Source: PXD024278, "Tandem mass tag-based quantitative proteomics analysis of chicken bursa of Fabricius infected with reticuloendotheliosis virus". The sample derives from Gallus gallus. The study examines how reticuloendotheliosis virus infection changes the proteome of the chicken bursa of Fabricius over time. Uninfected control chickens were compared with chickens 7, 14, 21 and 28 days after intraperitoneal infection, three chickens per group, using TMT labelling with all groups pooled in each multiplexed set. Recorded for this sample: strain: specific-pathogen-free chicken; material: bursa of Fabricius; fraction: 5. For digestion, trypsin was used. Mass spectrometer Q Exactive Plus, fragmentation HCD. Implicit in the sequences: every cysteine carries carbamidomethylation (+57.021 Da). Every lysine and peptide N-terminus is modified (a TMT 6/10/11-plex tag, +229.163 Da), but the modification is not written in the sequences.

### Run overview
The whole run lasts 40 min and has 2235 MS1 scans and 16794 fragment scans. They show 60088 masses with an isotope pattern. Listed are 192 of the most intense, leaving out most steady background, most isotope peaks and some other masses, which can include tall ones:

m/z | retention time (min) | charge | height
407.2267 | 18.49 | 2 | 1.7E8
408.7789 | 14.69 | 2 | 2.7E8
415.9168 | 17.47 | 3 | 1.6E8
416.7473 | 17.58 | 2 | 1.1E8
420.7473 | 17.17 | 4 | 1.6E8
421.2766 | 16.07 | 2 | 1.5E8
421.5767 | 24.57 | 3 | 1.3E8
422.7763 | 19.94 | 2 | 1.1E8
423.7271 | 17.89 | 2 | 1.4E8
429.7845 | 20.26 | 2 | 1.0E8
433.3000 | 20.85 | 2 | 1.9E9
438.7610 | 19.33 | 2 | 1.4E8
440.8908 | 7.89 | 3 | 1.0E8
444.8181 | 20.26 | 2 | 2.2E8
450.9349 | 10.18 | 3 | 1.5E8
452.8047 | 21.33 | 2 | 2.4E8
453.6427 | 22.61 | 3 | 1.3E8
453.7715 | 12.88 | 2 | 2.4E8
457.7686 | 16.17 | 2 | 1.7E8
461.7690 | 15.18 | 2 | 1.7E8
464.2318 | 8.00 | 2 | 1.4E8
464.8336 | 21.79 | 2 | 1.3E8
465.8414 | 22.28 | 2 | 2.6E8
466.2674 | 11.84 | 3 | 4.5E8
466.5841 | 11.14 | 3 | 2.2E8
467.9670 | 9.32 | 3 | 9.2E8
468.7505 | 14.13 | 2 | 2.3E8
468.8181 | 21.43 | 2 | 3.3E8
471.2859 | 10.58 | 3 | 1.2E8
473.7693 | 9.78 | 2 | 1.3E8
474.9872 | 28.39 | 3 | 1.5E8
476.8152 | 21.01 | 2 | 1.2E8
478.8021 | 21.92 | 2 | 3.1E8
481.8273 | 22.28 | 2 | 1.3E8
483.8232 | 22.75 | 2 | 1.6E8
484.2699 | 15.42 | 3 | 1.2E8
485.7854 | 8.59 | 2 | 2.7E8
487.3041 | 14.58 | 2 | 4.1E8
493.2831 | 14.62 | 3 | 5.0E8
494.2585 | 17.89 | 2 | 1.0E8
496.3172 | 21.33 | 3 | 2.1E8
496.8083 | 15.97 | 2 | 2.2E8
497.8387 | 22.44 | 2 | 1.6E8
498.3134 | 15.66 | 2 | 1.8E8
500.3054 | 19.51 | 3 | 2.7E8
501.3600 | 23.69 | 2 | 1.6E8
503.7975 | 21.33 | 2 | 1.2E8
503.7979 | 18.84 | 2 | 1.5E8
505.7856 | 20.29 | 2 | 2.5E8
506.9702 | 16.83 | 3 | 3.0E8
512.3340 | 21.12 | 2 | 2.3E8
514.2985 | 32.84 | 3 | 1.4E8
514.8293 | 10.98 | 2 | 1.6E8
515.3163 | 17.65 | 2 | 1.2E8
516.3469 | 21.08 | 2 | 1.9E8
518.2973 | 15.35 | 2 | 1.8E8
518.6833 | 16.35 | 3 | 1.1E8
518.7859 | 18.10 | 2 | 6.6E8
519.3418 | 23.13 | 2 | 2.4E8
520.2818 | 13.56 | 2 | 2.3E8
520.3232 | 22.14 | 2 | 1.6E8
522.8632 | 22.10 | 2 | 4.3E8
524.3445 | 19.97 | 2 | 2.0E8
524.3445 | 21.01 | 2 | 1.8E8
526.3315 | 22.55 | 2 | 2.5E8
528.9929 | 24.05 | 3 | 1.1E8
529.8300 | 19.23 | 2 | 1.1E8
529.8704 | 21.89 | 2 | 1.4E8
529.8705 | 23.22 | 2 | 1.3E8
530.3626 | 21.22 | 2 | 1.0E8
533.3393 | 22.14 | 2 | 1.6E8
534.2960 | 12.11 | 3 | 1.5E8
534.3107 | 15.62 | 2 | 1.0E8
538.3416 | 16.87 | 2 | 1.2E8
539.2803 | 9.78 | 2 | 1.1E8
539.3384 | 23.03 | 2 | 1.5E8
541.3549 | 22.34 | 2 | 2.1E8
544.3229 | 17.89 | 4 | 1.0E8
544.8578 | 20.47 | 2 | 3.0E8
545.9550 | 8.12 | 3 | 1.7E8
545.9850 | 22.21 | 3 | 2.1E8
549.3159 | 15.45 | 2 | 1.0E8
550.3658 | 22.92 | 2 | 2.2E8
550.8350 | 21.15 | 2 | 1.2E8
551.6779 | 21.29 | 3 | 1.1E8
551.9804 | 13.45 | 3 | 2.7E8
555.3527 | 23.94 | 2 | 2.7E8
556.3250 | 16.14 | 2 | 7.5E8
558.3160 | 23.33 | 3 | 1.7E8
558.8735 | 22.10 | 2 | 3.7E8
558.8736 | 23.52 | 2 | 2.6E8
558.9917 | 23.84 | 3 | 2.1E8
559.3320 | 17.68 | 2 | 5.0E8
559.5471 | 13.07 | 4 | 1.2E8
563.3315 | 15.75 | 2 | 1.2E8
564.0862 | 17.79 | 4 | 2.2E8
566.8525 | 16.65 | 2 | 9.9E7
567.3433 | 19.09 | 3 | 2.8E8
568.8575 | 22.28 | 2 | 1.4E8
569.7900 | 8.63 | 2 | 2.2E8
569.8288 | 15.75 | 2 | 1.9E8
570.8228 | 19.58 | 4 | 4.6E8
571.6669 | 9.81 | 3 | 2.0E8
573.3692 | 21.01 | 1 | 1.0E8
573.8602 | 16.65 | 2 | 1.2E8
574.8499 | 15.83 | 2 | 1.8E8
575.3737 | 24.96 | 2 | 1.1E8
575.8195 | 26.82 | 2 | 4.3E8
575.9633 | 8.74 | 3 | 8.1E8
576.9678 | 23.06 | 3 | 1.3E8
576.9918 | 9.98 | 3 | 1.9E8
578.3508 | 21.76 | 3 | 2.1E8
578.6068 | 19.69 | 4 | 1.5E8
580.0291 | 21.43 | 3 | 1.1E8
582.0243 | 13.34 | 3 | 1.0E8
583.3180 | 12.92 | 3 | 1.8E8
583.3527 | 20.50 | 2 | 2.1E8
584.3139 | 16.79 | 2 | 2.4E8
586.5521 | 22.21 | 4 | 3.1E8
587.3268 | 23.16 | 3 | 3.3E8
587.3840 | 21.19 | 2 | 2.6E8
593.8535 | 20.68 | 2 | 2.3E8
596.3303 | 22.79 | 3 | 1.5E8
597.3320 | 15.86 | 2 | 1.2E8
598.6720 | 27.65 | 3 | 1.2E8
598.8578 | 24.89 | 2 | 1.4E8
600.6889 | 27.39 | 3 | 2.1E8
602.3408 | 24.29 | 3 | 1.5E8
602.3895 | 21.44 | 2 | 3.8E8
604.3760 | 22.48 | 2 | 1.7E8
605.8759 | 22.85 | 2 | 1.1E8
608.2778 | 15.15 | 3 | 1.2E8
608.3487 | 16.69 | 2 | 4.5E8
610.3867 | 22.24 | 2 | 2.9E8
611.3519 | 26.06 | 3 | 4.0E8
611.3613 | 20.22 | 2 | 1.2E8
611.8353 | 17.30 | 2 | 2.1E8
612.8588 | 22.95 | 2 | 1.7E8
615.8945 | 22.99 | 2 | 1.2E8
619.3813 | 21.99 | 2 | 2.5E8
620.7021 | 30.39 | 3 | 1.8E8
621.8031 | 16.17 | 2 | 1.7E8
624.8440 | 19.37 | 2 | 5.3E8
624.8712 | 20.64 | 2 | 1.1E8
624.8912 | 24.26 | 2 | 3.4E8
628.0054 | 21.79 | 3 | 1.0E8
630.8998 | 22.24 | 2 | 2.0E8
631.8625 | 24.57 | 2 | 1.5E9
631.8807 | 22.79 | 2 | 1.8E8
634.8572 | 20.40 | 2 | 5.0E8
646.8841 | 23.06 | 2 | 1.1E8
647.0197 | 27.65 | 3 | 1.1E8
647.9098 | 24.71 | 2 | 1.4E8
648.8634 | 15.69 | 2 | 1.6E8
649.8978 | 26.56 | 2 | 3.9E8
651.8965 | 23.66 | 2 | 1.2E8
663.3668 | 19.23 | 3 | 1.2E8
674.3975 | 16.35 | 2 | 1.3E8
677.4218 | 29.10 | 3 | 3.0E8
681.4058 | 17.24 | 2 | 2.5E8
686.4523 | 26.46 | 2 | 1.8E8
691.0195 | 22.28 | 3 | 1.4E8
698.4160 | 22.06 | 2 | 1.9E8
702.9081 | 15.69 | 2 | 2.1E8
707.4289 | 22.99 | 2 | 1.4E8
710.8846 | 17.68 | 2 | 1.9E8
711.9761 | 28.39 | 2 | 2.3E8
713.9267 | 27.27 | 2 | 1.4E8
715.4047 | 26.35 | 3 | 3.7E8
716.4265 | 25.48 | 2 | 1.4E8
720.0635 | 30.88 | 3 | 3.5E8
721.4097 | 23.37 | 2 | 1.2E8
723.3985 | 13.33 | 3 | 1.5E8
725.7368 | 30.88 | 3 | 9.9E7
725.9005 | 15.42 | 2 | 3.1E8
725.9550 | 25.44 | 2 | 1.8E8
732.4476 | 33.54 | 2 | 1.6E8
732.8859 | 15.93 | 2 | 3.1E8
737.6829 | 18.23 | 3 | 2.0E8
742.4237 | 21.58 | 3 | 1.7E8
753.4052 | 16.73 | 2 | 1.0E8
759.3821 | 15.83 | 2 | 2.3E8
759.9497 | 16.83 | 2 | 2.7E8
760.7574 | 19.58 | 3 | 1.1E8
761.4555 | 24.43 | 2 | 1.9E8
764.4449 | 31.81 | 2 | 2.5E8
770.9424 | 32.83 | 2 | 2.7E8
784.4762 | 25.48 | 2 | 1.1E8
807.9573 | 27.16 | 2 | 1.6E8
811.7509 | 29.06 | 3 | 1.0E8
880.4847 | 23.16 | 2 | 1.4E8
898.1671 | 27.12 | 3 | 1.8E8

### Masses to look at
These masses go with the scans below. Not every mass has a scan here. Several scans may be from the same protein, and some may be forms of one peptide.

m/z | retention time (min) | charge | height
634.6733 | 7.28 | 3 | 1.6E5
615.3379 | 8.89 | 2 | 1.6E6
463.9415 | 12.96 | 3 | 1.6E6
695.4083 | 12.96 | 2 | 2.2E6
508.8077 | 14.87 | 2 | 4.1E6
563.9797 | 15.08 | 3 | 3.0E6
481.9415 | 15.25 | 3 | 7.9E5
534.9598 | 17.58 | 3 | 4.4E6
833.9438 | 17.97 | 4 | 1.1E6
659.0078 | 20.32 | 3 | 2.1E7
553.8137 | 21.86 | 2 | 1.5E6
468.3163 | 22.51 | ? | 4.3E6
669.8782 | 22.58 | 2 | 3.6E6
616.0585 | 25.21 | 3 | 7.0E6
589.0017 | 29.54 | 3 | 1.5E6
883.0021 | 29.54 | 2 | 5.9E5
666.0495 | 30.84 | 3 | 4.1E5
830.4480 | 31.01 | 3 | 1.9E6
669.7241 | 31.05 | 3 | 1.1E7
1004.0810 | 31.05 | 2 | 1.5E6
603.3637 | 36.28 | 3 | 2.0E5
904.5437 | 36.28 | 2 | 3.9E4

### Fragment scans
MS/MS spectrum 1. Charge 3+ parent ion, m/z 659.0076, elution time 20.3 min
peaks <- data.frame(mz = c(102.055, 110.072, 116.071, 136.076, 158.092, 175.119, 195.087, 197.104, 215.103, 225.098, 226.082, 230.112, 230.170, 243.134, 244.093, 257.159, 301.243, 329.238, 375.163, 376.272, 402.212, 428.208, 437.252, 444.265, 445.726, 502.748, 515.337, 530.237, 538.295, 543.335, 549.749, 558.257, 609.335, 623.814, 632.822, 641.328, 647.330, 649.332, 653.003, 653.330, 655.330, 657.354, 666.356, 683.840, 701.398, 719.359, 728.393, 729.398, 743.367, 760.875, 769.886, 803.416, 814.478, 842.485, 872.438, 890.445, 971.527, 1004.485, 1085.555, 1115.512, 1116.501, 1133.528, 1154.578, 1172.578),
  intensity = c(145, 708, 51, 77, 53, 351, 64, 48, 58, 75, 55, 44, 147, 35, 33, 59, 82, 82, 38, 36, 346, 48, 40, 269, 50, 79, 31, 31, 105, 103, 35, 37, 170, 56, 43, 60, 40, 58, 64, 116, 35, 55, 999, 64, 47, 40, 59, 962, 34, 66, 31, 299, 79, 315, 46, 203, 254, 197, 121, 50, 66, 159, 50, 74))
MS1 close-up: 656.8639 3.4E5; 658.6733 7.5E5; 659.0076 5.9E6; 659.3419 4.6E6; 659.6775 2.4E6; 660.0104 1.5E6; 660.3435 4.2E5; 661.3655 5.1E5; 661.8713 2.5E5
Sequence: VDVDALENSHGATYVR
ID confidence: 0.99
From: Signal recognition particle subunit SRP72 (SRP72, A0A8V0XLE4)
Fragment assignments:
* 175.119 = y1
* 437.252 = y3
* 538.295 = y4
* 609.335 = y5
* 666.356 = y6
* 803.416 = y7
* 402.212 = y7^2
* 890.445 = y8
* 445.726 = y8^2
* 1004.485 = y9
* 502.748 = y9^2
* 1133.528 = y10
* 623.814 = y11^2
* 329.238 = b1
* 444.265 = b2
* 543.335 = b3
* 729.398 = b5
* 842.485 = b6
* 971.527 = b7
* 1085.555 = b8
* 1172.578 = b9
* 655.330 = b10^2
* 683.840 = b11^2
* 719.359 = b12^2
* 769.886 = b13^2
* 158.092 = y1-NH3
* 257.159 = y2-NH3
* 649.332 = y6-NH3
* 872.438 = y8-H2O
* 1115.512 = y10-H2O
* 1116.501 = y10-NH3
* 558.257 = y10-H2O^2
* 1154.578 = b9-H2O
* 760.875 = b13-H2O^2
* 301.243 = a1
* 515.337 = a3
* 701.398 = a5
* 653.003 = p-H2O^3
* 653.330 = p-NH3^3
* 195.087 = HG internal
* 197.104 = SH-CO internal
* 215.103 = DV internal
* 225.098 = SH internal
* 226.082 = EN-H2O internal
* 230.112 = GAT internal
* 243.134 = LE internal
* 244.093 = EN internal
* 102.055 = imm(E)
* 110.072 = imm(H)
* 136.076 = imm(Y)
* 230.170 = intact tag

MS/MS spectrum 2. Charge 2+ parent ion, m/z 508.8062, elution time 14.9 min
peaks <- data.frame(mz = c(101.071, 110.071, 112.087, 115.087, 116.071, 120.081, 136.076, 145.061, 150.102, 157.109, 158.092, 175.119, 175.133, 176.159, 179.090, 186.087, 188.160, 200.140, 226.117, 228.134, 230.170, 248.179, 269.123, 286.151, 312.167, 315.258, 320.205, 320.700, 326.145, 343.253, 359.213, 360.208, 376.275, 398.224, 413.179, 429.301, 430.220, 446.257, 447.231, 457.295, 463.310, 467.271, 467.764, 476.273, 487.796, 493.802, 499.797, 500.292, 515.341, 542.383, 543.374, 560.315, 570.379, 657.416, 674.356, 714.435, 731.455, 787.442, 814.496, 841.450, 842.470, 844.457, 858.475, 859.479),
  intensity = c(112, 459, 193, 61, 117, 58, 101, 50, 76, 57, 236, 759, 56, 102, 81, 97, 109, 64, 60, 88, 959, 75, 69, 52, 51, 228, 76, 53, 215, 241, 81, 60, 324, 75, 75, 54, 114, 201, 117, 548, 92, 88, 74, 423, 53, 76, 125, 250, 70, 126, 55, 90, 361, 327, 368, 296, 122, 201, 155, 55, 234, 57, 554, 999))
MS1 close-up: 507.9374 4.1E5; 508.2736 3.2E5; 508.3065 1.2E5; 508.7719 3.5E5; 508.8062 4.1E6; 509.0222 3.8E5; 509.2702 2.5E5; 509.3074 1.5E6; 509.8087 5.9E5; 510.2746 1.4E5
Sequence: LNISGQR
ID confidence: 0.80
From: WD repeat domain, phosphoinositide interacting 1 (WIPI1, A0A1D5PNT9), if the peptide is right
Fragment assignments:
* 175.119 = y1
* 447.231 = y4
* 560.315 = y5
* 674.356 = y6
* 343.253 = b1
* 457.295 = b2
* 570.379 = b3
* 657.416 = b4
* 714.435 = b5
* 157.109 = y1-H2O
* 158.092 = y1-NH3
* 286.151 = y2-NH3
* 315.258 = a1
* 429.301 = a2
* 542.383 = a3
* 499.797 = p-H2O^2
* 500.292 = p-NH3^2
* 101.071 = imm(Q)
* 112.087 = imm(R-NH3)
* 230.170 = intact tag

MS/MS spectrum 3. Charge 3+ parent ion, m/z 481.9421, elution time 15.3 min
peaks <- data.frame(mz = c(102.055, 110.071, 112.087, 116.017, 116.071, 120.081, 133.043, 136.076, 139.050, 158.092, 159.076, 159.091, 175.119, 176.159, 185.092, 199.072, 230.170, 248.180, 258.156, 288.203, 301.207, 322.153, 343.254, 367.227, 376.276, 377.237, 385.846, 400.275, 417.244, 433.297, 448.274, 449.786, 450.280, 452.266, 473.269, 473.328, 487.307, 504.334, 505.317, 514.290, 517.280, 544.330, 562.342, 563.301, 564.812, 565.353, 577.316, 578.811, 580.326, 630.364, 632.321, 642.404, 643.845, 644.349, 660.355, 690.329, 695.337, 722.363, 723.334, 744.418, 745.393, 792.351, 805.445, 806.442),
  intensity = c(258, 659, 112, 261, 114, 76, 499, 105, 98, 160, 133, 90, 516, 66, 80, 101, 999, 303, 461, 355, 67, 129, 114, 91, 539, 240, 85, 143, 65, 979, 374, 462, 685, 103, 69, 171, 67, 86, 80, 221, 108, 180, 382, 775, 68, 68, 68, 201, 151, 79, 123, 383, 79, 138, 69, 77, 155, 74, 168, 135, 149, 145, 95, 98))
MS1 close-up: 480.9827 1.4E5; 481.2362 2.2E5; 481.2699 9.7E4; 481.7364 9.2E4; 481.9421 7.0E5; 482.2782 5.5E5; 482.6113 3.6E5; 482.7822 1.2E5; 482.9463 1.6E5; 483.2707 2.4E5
Sequence: VALGGREDELR
ID confidence: 0.90
From: Coiled-coil domain-containing protein 22 (CCDC22, A0A8K1A4M6)
Fragment assignments:
* 175.119 = y1
* 288.203 = y2
* 417.244 = y3
* 400.275 = b2
* 514.290 = b8^2
* 578.811 = b9^2
* 158.092 = y1-NH3
* 322.153 = y5-H2O^2
* 102.055 = imm(E)
* 112.087 = imm(R-NH3)
* 230.170 = intact tag

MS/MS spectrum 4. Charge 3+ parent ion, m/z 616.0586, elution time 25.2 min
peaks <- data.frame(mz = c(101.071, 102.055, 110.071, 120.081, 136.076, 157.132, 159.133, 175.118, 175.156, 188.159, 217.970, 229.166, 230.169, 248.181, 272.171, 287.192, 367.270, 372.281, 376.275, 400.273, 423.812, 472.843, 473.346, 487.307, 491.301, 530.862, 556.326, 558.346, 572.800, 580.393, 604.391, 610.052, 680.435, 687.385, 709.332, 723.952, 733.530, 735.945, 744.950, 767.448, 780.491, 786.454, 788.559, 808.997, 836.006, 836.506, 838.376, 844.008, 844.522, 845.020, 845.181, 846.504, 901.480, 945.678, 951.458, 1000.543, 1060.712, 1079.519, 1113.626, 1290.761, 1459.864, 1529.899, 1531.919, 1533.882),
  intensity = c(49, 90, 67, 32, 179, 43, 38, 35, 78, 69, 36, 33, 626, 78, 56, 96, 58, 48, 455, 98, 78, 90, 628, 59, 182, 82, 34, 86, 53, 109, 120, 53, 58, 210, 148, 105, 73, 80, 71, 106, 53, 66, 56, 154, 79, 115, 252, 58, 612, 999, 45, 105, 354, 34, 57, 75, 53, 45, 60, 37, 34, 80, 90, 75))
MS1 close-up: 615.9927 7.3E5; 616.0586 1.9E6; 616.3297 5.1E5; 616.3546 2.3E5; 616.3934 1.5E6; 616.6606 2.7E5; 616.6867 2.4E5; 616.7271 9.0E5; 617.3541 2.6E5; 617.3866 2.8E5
Sequence: GLSAEVDVLKK
ID confidence: 0.99
From: FH2 domain-containing protein (LOC419333, A0A8V0YTC8)
Fragment assignments:
* 376.275 = y1
* 733.530 = y2
* 367.270 = y2^2
* 423.812 = y3^2
* 945.678 = y4
* 473.346 = y4^2
* 1060.712 = y5
* 530.862 = y5^2
* 580.393 = y6^2
* 680.435 = y8^2
* 723.952 = y9^2
* 780.491 = y10^2
* 287.192 = b1
* 400.273 = b2
* 487.307 = b3
* 558.346 = b4
* 687.385 = b5
* 786.454 = b6
* 901.480 = b7
* 1000.543 = b8
* 1113.626 = b9
* 735.945 = b10^2
* 372.281 = a2
* 610.052 = p-H2O^3
* 102.055 = imm(E)
* 230.169 = intact tag
Probably mixed in: SYNDELQYLDK, 3+, precursor 615.99. Ions: y2 491.301, b4 709.332, y4 767.448, b5 838.376, b6 951.458, b7 1079.519

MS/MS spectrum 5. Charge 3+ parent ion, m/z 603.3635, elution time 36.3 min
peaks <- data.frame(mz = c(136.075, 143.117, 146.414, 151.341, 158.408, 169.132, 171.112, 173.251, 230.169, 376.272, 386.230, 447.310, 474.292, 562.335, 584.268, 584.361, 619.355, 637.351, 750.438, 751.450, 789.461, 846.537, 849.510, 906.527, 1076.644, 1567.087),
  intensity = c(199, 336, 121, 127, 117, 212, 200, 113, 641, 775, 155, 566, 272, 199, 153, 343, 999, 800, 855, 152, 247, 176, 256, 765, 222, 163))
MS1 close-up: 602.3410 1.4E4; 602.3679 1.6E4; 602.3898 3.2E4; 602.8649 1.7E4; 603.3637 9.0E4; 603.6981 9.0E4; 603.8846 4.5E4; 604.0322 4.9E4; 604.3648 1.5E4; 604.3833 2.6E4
Sequence: MLYLVGLGLGDAK
ID confidence: 0.99
From: diphthine methyl ester synthase (DPH5, F1P418)
Fragment assignments:
* 376.272 = y1
* 447.310 = y2
* 562.335 = y3
* 619.355 = y4
* 789.461 = y6
* 474.292 = b2
* 637.351 = b3
* 750.438 = b4
* 849.510 = b5
* 906.527 = b6
* 386.230 = y6-H2O^2
* 143.117 = GL-CO internal
* 171.112 = GL internal
* 136.075 = imm(Y)
* 230.169 = intact tag

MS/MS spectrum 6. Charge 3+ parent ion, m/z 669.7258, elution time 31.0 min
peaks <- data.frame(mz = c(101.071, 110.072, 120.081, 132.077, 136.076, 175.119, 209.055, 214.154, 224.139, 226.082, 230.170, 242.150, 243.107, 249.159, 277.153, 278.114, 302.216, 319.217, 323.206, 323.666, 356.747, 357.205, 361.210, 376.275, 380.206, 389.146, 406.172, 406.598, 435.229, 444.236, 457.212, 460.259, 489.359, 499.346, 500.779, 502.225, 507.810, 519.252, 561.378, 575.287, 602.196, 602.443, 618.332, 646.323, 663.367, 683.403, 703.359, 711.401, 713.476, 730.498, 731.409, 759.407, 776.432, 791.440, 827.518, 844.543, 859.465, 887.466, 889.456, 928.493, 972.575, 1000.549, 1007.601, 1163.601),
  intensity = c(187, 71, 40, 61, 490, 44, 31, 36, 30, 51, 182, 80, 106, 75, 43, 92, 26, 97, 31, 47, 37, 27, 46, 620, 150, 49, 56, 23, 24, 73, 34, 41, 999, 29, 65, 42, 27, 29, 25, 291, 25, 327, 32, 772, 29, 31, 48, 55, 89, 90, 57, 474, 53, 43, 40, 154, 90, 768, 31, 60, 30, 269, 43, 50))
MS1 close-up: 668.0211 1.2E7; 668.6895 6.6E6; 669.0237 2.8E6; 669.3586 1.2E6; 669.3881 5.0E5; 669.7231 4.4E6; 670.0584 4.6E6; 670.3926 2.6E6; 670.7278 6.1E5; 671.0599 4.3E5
Sequence: TEDALQLYNQIIK
ID confidence: 0.90
From: Signal recognition particle subunit SRP72 (SRP72, A0A8V0XLE4)
Fragment assignments:
* 376.275 = y1
* 489.359 = y2
* 602.443 = y3
* 730.498 = y4
* 844.543 = y5
* 1007.601 = y6
* 460.259 = b2
* 575.287 = b3
* 646.323 = b4
* 759.407 = b5
* 887.466 = b6
* 1000.549 = b7
* 713.476 = y4-NH3
* 827.518 = y5-NH3
* 618.332 = a4
* 731.409 = a5
* 859.465 = a6
* 214.154 = LQ-CO internal
* 242.150 = LQ internal
* 243.107 = NQ internal
* 249.159 = LY-CO internal
* 277.153 = LY internal
* 278.114 = YN internal
* 406.172 = YNQ internal
* 519.252 = QLYN internal
* 101.071 = imm(Q)
* 136.076 = imm(Y)
* 230.170 = intact tag

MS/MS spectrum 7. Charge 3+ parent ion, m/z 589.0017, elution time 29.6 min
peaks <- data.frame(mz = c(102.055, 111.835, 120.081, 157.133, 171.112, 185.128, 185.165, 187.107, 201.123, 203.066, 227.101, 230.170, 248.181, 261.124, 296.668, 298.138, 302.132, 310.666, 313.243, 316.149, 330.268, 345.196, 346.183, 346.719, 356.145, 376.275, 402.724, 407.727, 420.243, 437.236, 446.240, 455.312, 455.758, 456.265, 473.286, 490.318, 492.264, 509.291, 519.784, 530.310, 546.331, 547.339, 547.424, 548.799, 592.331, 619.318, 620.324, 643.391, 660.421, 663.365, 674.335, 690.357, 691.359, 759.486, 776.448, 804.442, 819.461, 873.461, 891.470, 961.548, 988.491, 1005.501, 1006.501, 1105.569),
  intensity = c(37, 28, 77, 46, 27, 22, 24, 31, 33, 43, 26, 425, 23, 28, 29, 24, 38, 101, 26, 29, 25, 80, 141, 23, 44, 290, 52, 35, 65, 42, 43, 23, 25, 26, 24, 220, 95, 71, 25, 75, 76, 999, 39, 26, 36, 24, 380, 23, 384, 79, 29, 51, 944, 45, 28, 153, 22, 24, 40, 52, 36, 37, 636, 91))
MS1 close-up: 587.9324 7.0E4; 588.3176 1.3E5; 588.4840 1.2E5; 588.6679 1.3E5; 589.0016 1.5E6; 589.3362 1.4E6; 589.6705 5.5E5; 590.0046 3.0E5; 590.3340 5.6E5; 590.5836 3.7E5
Sequence: DFQAISDVIGNK
ID confidence: 0.99
From: REST corepressor 1 (RCOR1, A0A8V0YYD9)
Fragment assignments:
* 376.275 = y1
* 490.318 = y2
* 547.339 = y3
* 660.421 = y4
* 759.486 = y5
* 961.548 = y7
* 345.196 = b1
* 492.264 = b2
* 620.324 = b3
* 691.359 = b4
* 804.442 = b5
* 891.470 = b6
* 1006.501 = b7
* 1105.569 = b8
* 473.286 = y2-NH3
* 530.310 = y3-NH3
* 643.391 = y4-NH3
* 674.335 = b4-NH3
* 873.461 = b6-H2O
* 988.491 = b7-H2O
* 592.331 = a3
* 663.365 = a4
* 776.448 = a5
* 157.133 = AI-CO internal
* 171.112 = IG internal
* 185.128 = AI internal
* 201.123 = IS internal
* 203.066 = SD internal
* 298.138 = ISD-H2O internal
* 302.132 = SDV internal
* 316.149 = ISD internal
* 120.081 = imm(F)
* 230.170 = intact tag

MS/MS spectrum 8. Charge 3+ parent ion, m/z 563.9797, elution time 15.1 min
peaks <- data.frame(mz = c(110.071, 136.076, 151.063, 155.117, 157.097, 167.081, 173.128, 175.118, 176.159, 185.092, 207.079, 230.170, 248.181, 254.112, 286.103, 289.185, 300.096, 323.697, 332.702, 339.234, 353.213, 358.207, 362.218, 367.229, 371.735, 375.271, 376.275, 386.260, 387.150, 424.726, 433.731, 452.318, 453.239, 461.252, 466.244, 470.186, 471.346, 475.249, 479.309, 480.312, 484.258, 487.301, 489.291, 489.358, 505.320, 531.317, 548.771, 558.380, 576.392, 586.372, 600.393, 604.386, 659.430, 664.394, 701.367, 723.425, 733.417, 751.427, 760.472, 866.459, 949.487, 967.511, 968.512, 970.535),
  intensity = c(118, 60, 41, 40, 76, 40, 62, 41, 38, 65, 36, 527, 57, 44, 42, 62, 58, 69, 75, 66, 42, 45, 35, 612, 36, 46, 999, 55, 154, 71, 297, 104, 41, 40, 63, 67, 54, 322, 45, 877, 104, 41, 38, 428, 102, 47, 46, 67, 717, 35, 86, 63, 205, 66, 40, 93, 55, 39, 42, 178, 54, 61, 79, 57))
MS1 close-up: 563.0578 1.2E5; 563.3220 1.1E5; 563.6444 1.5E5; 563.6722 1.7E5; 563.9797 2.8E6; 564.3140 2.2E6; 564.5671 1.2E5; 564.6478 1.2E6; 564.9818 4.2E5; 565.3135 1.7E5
Sequence: HLPSSDTM(ox)SLK
ID confidence: 0.99
From: Signal recognition particle subunit SRP72 (SRP72, A0A8V0XLE4)
Fragment assignments:
* 376.275 = y1
* 489.358 = y2
* 576.392 = y3
* 723.425 = y4
* 362.218 = y4^2
* 367.229 = b1
* 480.312 = b2
* 289.185 = b3^2
* 664.394 = b4
* 332.702 = b4^2
* 751.427 = b5
* 866.459 = b6
* 433.731 = b6^2
* 967.511 = b7
* 484.258 = b7^2
* 471.346 = y2-H2O
* 558.380 = y3-H2O
* 659.430 = y4-CH4SO
* 353.213 = y4-H2O^2
* 760.472 = y5-CH4SO
* 461.252 = y6-H2O^2
* 323.697 = b4-H2O^2
* 733.417 = b5-H2O
* 424.726 = b6-H2O^2
* 949.487 = b7-H2O
* 475.249 = b7-H2O^2
* 548.771 = b8-H2O^2
* 339.234 = a1
* 452.318 = a2
* 157.097 = PS-CO internal
* 167.081 = PS-H2O internal
* 185.092 = PS internal
* 387.150 = PSSD internal
* 110.071 = imm(H)
* 230.170 = intact tag

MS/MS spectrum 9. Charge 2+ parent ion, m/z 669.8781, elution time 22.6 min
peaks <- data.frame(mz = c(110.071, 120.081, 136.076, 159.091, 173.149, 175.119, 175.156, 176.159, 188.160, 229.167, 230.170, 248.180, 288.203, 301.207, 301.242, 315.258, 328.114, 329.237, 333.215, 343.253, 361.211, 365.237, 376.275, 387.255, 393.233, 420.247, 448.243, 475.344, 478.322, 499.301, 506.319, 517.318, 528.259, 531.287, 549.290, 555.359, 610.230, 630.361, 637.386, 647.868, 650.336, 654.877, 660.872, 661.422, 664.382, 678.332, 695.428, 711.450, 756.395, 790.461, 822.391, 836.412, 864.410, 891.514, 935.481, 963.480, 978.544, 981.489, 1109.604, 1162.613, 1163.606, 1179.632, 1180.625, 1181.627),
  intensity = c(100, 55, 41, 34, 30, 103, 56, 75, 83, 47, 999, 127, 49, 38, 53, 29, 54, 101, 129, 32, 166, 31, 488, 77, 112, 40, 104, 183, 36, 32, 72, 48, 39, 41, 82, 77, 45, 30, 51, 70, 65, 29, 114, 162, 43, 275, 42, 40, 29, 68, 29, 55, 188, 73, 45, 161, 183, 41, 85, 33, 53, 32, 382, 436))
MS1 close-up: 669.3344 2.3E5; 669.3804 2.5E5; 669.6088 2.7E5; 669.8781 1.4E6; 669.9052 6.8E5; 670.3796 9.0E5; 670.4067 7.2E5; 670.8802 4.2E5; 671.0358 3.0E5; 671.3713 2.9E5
Sequence: MSTEWVK
ID confidence: 0.99
From: FH2 domain-containing protein (LOC419333, A0A8V0YTC8)
Fragment assignments:
* 376.275 = y1
* 475.344 = y2
* 661.422 = y3
* 790.461 = y4
* 891.514 = y5
* 978.544 = y6
* 361.211 = b1
* 448.243 = b2
* 549.290 = b3
* 678.332 = b4
* 864.410 = b5
* 963.480 = b6
* 333.215 = a1
* 420.247 = a2
* 650.336 = a4
* 836.412 = a5
* 935.481 = a6
* 660.872 = p-H2O^2
* 159.091 = imm(W)
* 230.170 = intact tag

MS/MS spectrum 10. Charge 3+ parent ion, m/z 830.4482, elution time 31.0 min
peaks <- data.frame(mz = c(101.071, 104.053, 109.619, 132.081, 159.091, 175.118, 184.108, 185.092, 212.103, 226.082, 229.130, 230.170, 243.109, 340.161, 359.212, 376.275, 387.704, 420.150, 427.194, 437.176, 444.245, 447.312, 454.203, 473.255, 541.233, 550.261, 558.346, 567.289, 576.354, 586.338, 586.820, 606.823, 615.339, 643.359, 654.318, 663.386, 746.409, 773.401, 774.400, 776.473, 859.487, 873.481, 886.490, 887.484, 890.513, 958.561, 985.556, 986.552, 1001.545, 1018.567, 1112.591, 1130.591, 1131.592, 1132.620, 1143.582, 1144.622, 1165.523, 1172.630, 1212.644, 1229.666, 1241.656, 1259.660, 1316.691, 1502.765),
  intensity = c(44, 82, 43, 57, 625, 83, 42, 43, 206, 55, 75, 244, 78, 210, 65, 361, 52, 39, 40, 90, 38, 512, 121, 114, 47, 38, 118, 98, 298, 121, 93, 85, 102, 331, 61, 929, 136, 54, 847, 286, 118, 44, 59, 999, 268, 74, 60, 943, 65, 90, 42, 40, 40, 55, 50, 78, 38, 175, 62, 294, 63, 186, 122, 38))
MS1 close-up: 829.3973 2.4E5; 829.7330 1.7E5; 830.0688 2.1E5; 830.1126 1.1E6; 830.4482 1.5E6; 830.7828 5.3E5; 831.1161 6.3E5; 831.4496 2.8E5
Sequence: ENLGMLVWSPNQNLSEAK isolated at M+1
ID confidence: 0.99
From: REST corepressor 1 (RCOR1, A0A8V0YYD9)
Fragment assignments:
* 376.275 = y1
* 447.312 = y2
* 576.354 = y3
* 663.386 = y4
* 776.473 = y5
* 890.513 = y6
* 1018.567 = y7
* 1132.620 = y8
* 1229.666 = y9
* 615.339 = y9^2
* 1316.691 = y10
* 1502.765 = y11
* 359.212 = b1
* 473.255 = b2
* 586.338 = b3
* 643.359 = b4
* 774.400 = b5
* 887.484 = b6
* 986.552 = b7
* 1172.630 = b8
* 1259.660 = b9
* 873.481 = y6-NH3
* 1001.545 = y7-NH3
* 1212.644 = y9-NH3
* 606.823 = y9-NH3^2
* 1241.656 = b9-H2O
* 558.346 = a3
* 746.409 = a5
* 859.487 = a6
* 958.561 = a7
* 184.108 = PN-CO internal
* 185.092 = SP internal
* 212.103 = PN internal
* 243.109 = NQ internal
* 340.161 = PNQ internal
* 427.194 = SPNQ internal
* 454.203 = PNQN internal
* 567.289 = PNQNL internal
* 654.318 = PNQNLS internal
* 101.071 = imm(Q)
* 104.053 = imm(M)
* 159.091 = imm(W)
* 230.170 = intact tag

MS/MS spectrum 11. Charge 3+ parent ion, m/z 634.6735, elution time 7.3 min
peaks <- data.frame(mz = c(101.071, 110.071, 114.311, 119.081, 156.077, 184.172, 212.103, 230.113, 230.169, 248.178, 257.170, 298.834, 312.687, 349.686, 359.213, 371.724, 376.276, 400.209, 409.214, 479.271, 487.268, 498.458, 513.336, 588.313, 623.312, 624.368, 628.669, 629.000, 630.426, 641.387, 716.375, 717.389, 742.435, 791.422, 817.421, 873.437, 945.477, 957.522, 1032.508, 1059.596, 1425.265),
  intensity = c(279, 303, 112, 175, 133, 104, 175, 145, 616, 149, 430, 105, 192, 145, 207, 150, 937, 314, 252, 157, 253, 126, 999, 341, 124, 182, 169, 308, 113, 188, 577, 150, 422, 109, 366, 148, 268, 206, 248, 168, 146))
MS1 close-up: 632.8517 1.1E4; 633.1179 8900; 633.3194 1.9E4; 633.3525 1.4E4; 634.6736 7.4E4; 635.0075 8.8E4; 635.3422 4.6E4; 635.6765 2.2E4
Sequence: EQTQTQSQTQHK
ID confidence: 0.99
From: Ubiquitin associated protein 2 like (UBAP2L, H9L3J8)
Fragment assignments:
* 376.276 = y1
* 513.336 = y2
* 257.170 = y2^2
* 641.387 = y3
* 742.435 = y4
* 371.724 = y4^2
* 957.522 = y6
* 479.271 = y6^2
* 359.213 = b1
* 487.268 = b2
* 588.313 = b3
* 716.375 = b4
* 817.421 = b5
* 945.477 = b6
* 1032.508 = b7
* 624.368 = y3-NH3
* 312.687 = y3-NH3^2
* 628.669 = p-H2O^3
* 629.000 = p-NH3^3
* 212.103 = QT-H2O internal
* 230.113 = QT internal
* 101.071 = imm(Q)
* 110.071 = imm(H)
* 230.169 = intact tag

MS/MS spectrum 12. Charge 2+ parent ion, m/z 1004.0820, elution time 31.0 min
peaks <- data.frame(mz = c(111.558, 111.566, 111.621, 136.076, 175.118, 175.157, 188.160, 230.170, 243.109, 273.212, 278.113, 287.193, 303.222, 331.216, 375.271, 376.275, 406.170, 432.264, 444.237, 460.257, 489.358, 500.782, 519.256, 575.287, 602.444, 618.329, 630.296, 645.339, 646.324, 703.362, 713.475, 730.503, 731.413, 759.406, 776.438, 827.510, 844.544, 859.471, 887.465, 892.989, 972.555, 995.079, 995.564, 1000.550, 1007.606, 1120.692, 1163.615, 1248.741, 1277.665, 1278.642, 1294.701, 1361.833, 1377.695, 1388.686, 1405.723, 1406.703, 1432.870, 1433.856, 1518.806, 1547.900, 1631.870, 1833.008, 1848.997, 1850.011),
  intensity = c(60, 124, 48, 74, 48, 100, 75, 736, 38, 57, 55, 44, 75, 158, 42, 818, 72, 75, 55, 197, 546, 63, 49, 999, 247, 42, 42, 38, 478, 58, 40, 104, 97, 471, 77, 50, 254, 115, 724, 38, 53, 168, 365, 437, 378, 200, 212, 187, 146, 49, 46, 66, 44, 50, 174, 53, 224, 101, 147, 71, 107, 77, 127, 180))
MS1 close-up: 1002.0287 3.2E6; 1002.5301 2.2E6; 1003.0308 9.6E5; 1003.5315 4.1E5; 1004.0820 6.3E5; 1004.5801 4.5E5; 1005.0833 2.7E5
The same neutral mass as scan 6, in a different charge state and at about the same time. Recurring here: scan 6's b6, b7, y1, y2, y3, y4, y5 and y6.
Sequence: TEDALQLYNQIIK
ID confidence: 0.99
From: Signal recognition particle subunit SRP72 (SRP72, A0A8V0XLE4)
Fragment assignments:
* 376.275 = y1
* 489.358 = y2
* 602.444 = y3
* 730.503 = y4
* 844.544 = y5
* 1007.606 = y6
* 1120.692 = y7
* 1248.741 = y8
* 1361.833 = y9
* 1432.870 = y10
* 1547.900 = y11
* 331.216 = b1
* 460.257 = b2
* 575.287 = b3
* 646.324 = b4
* 759.406 = b5
* 887.465 = b6
* 1000.550 = b7
* 1163.615 = b8
* 1277.665 = b9
* 1405.723 = b10
* 1518.806 = b11
* 1631.870 = b12
* 713.475 = y4-NH3
* 827.510 = y5-NH3
* 1388.686 = b10-NH3
* 303.222 = a1
* 432.264 = a2
* 618.329 = a4
* 731.413 = a5
* 859.471 = a6
* 972.555 = a7
* 995.079 = p-H2O^2
* 995.564 = p-NH3^2
* 243.109 = NQ internal
* 278.113 = YN internal
* 406.170 = YNQ internal
* 519.256 = QLYN internal
* 136.076 = imm(Y)
* 230.170 = intact tag

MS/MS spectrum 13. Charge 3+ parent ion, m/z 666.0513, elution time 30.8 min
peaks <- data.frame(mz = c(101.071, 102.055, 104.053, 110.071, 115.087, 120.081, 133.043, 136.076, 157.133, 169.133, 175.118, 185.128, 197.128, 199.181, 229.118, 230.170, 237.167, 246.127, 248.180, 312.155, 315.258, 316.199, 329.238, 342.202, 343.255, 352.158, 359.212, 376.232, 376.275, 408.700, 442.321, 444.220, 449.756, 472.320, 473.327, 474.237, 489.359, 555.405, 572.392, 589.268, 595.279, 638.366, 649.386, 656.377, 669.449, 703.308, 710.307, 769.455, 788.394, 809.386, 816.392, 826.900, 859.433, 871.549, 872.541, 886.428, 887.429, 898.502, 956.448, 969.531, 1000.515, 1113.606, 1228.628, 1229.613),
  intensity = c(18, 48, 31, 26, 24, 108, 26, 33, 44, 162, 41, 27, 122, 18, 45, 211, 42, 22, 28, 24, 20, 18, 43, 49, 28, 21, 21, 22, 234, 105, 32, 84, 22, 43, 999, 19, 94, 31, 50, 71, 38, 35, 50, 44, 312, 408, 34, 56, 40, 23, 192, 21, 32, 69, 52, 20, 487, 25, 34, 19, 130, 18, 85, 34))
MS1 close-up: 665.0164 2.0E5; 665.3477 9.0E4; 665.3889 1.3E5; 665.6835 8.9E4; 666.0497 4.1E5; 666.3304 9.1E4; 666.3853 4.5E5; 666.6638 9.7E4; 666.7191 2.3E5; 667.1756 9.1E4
Sequence: EDDNIAIIDVPVPK
ID confidence: 0.99
From: Integral membrane protein 2 (ITM2A, F1P4X6)
Fragment assignments:
* 376.275 = y1
* 473.327 = y2
* 237.167 = y2^2
* 572.392 = y3
* 669.449 = y4
* 359.212 = b1
* 474.237 = b2
* 589.268 = b3
* 703.308 = b4
* 816.392 = b5
* 887.429 = b6
* 1000.515 = b7
* 1113.606 = b8
* 1228.628 = b9
* 788.394 = a5
* 859.433 = a6
* 157.133 = IA-CO internal
* 169.133 = VP-CO internal
* 185.128 = IA internal
* 197.128 = VP internal
* 229.118 = ID internal
* 312.155 = DVP internal
* 342.202 = IID internal
* 102.055 = imm(E)
* 230.170 = intact tag

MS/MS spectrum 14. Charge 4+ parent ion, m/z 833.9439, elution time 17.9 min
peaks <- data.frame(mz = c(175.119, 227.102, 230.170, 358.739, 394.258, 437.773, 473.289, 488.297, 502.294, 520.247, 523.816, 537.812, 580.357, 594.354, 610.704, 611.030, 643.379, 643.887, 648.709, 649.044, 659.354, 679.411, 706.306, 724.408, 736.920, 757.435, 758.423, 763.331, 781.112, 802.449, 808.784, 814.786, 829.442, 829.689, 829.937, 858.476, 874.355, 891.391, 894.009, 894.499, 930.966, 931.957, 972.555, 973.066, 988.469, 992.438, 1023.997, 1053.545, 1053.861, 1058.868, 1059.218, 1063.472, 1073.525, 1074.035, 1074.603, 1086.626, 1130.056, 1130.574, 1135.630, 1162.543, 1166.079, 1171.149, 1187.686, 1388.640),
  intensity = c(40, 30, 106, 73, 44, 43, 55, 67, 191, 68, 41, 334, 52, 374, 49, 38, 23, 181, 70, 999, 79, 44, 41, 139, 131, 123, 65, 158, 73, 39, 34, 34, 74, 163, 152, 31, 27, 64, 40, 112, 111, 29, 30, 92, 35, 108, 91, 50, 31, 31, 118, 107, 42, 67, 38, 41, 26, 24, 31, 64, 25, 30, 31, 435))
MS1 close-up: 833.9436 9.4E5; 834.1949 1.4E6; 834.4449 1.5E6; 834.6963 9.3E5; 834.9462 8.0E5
Sequence: KEASEALVADKDPEVATQGGENSSGR
ID confidence: 0.99
From: Integral membrane protein 2 (ITM2A, F1P4X6)
Fragment assignments:
* 175.119 = y1
* 520.247 = y5
* 706.306 = y7
* 763.331 = y8
* 891.391 = y9
* 992.438 = y10
* 1063.472 = y11
* 1162.543 = y12
* 1388.640 = y14
* 930.966 = y16^2
* 988.469 = y17^2
* 1023.997 = y18^2
* 1073.525 = y19^2
* 358.739 = b2^2
* 394.258 = b3^2
* 437.773 = b4^2
* 502.294 = b5^2
* 537.812 = b6^2
* 1187.686 = b7
* 594.354 = b7^2
* 643.887 = b8^2
* 679.411 = b9^2
* 736.920 = b10^2
* 610.704 = b11^3
* 973.066 = b12^2
* 649.044 = b12^3
* 724.408 = b14^3
* 1135.630 = b15^2
* 757.435 = b15^3
* 1171.149 = b16^2
* 781.112 = b16^3
* 814.786 = b17^3
* 1053.545 = b25^3
* 874.355 = y9-NH3
* 829.442 = p-H2O^4
* 829.689 = p-NH3^4
* 227.102 = PE internal
* 473.289 = DK internal
* 659.354 = ADKD internal
* 230.170 = intact tag
* 829.937 = p-NH3^4 M+1
* 1074.035 = y19^2 M+1

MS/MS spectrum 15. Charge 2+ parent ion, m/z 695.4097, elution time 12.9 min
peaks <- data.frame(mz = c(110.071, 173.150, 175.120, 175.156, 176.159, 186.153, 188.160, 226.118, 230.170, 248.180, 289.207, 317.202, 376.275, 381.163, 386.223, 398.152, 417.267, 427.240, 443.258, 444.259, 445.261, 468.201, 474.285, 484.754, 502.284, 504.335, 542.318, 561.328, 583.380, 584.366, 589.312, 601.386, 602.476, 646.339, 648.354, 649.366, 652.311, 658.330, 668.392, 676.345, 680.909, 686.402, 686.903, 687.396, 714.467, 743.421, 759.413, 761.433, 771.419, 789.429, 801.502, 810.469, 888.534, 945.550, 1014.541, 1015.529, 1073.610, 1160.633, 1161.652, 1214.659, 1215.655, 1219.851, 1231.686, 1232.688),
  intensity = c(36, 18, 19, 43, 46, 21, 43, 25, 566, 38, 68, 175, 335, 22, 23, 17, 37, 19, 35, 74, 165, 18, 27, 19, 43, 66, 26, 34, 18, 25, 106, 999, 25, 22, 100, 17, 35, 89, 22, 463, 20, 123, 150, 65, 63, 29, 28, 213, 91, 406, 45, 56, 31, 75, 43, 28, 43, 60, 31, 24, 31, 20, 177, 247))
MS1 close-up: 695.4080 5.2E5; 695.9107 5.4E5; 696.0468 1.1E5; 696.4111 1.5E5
Sequence: SQGSSIPQK
ID confidence: 0.99
From: Ubiquitin associated protein 2 like (UBAP2L, H9L3J8)
Fragment assignments:
* 376.275 = y1
* 504.335 = y2
* 601.386 = y3
* 714.467 = y4
* 801.502 = y5
* 888.534 = y6
* 945.550 = y7
* 1073.610 = y8
* 317.202 = b1
* 445.261 = b2
* 502.284 = b3
* 589.312 = b4
* 676.345 = b5
* 789.429 = b6
* 1014.541 = b8
* 658.330 = b5-H2O
* 771.419 = b6-H2O
* 289.207 = a1
* 417.267 = a2
* 474.285 = a3
* 648.354 = a5
* 761.433 = a6
* 686.402 = p-H2O^2
* 226.118 = PQ internal
* 230.170 = intact tag
* 686.903 = p-H2O^2 M+1

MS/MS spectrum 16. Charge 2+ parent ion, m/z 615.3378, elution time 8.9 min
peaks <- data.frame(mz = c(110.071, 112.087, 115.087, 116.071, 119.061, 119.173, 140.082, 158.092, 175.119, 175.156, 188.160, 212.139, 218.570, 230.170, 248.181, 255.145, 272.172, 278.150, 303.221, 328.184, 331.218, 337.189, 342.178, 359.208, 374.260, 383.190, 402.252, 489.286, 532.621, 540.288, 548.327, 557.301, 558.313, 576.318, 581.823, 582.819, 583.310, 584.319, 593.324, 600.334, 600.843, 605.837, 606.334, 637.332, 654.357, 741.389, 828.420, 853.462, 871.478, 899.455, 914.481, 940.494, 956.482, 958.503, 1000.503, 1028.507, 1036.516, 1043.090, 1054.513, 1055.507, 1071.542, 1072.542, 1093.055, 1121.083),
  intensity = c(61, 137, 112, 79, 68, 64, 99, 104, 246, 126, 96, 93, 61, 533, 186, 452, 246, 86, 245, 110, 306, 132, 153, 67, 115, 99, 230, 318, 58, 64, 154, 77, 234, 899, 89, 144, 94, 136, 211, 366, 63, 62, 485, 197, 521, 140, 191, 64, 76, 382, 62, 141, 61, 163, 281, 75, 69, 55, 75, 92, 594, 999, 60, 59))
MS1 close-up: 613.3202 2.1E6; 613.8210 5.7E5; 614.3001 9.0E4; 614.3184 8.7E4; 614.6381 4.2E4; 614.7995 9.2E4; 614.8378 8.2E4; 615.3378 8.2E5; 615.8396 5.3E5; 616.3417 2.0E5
Sequence: TASSPPTSPR
ID confidence: 0.99
From: Signal recognition particle subunit SRP72 (SRP72, A0A8V0XLE4)
Fragment assignments:
* 175.119 = y1
* 272.172 = y2
* 359.208 = y3
* 557.301 = y5
* 654.357 = y6
* 741.389 = y7
* 828.420 = y8
* 899.455 = y9
* 331.218 = b1
* 402.252 = b2
* 489.286 = b3
* 576.318 = b4
* 871.478 = b7
* 958.503 = b8
* 158.092 = y1-NH3
* 255.145 = y2-NH3
* 342.178 = y3-NH3
* 637.332 = y6-NH3
* 558.313 = b4-H2O
* 853.462 = b7-H2O
* 940.494 = b8-H2O
* 303.221 = a1
* 374.260 = a2
* 548.327 = a4
* 606.334 = p-H2O^2
* 383.190 = SPPT internal
* 112.087 = imm(R-NH3)
* 230.170 = intact tag

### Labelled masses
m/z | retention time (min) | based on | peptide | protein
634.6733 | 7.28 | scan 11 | EQTQTQSQTQHK | UBAP2L
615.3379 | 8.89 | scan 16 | TASSPPTSPR | SRP72
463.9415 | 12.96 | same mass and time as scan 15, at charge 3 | SQGSSIPQK | UBAP2L
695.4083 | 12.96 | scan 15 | SQGSSIPQK | UBAP2L
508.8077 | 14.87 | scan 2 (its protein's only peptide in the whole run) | LNISGQR (uncertain) | WIPI1, if the peptide is right (rests on one peptide)
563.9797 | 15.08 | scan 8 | HLPSSDTM(ox)SLK | SRP72
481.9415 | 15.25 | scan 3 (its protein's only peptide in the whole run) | VALGGREDELR | CCDC22 (rests on one peptide)
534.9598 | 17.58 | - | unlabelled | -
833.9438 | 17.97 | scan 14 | KEASEALVADKDPEVATQGGENSSGR | ITM2A
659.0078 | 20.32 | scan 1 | VDVDALENSHGATYVR | SRP72
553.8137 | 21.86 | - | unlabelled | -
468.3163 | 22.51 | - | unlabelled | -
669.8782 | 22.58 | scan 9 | MSTEWVK | FH2 domain-containing protein (A0A8V0YTC8)
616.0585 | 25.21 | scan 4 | GLSAEVDVLKK | FH2 domain-containing protein (A0A8V0YTC8)
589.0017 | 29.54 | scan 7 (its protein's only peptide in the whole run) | DFQAISDVIGNK | RCOR1 (rests on one peptide)
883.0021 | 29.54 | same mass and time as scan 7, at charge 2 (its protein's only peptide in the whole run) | DFQAISDVIGNK | RCOR1 (rests on one peptide)
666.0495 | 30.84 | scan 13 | EDDNIAIIDVPVPK | ITM2A
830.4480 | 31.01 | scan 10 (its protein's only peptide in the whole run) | ENLGMLVWSPNQNLSEAK isolated at M+1 | RCOR1 (rests on one peptide)
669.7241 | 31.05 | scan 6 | TEDALQLYNQIIK | SRP72
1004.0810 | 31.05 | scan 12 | TEDALQLYNQIIK | SRP72
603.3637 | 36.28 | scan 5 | MLYLVGLGLGDAK | DPH5
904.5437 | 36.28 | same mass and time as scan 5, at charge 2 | MLYLVGLGLGDAK | DPH5

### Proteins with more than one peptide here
- Scans 1, 6, 8, 12 and 16: 4 peptides of Signal recognition particle subunit SRP72 (SRP72, A0A8V0XLE4). These scans cover residues 243-255, 506-532 and 619-628 of its 671 residues.
- Scans 4 and 9: 2 peptides of FH2 domain-containing protein (LOC419333, A0A8V0YTC8). These scans cover residues 219-225 and 676-686 of its 779 residues.
- Scans 7 and 10: 2 peptides of REST corepressor 1 (RCOR1, A0A8V0YYD9). These scans cover residues 108-125 and 381-392 of its 463 residues.
- Scans 11 and 15: 2 peptides of Ubiquitin associated protein 2 like (UBAP2L, H9L3J8). These scans cover residues 15-26 and 1089-1097 of its 1113 residues.
- Scans 13 and 14: 2 peptides of Integral membrane protein 2 (ITM2A, F1P4X6). These scans cover residues 18-43 and 107-120 of its 251 residues.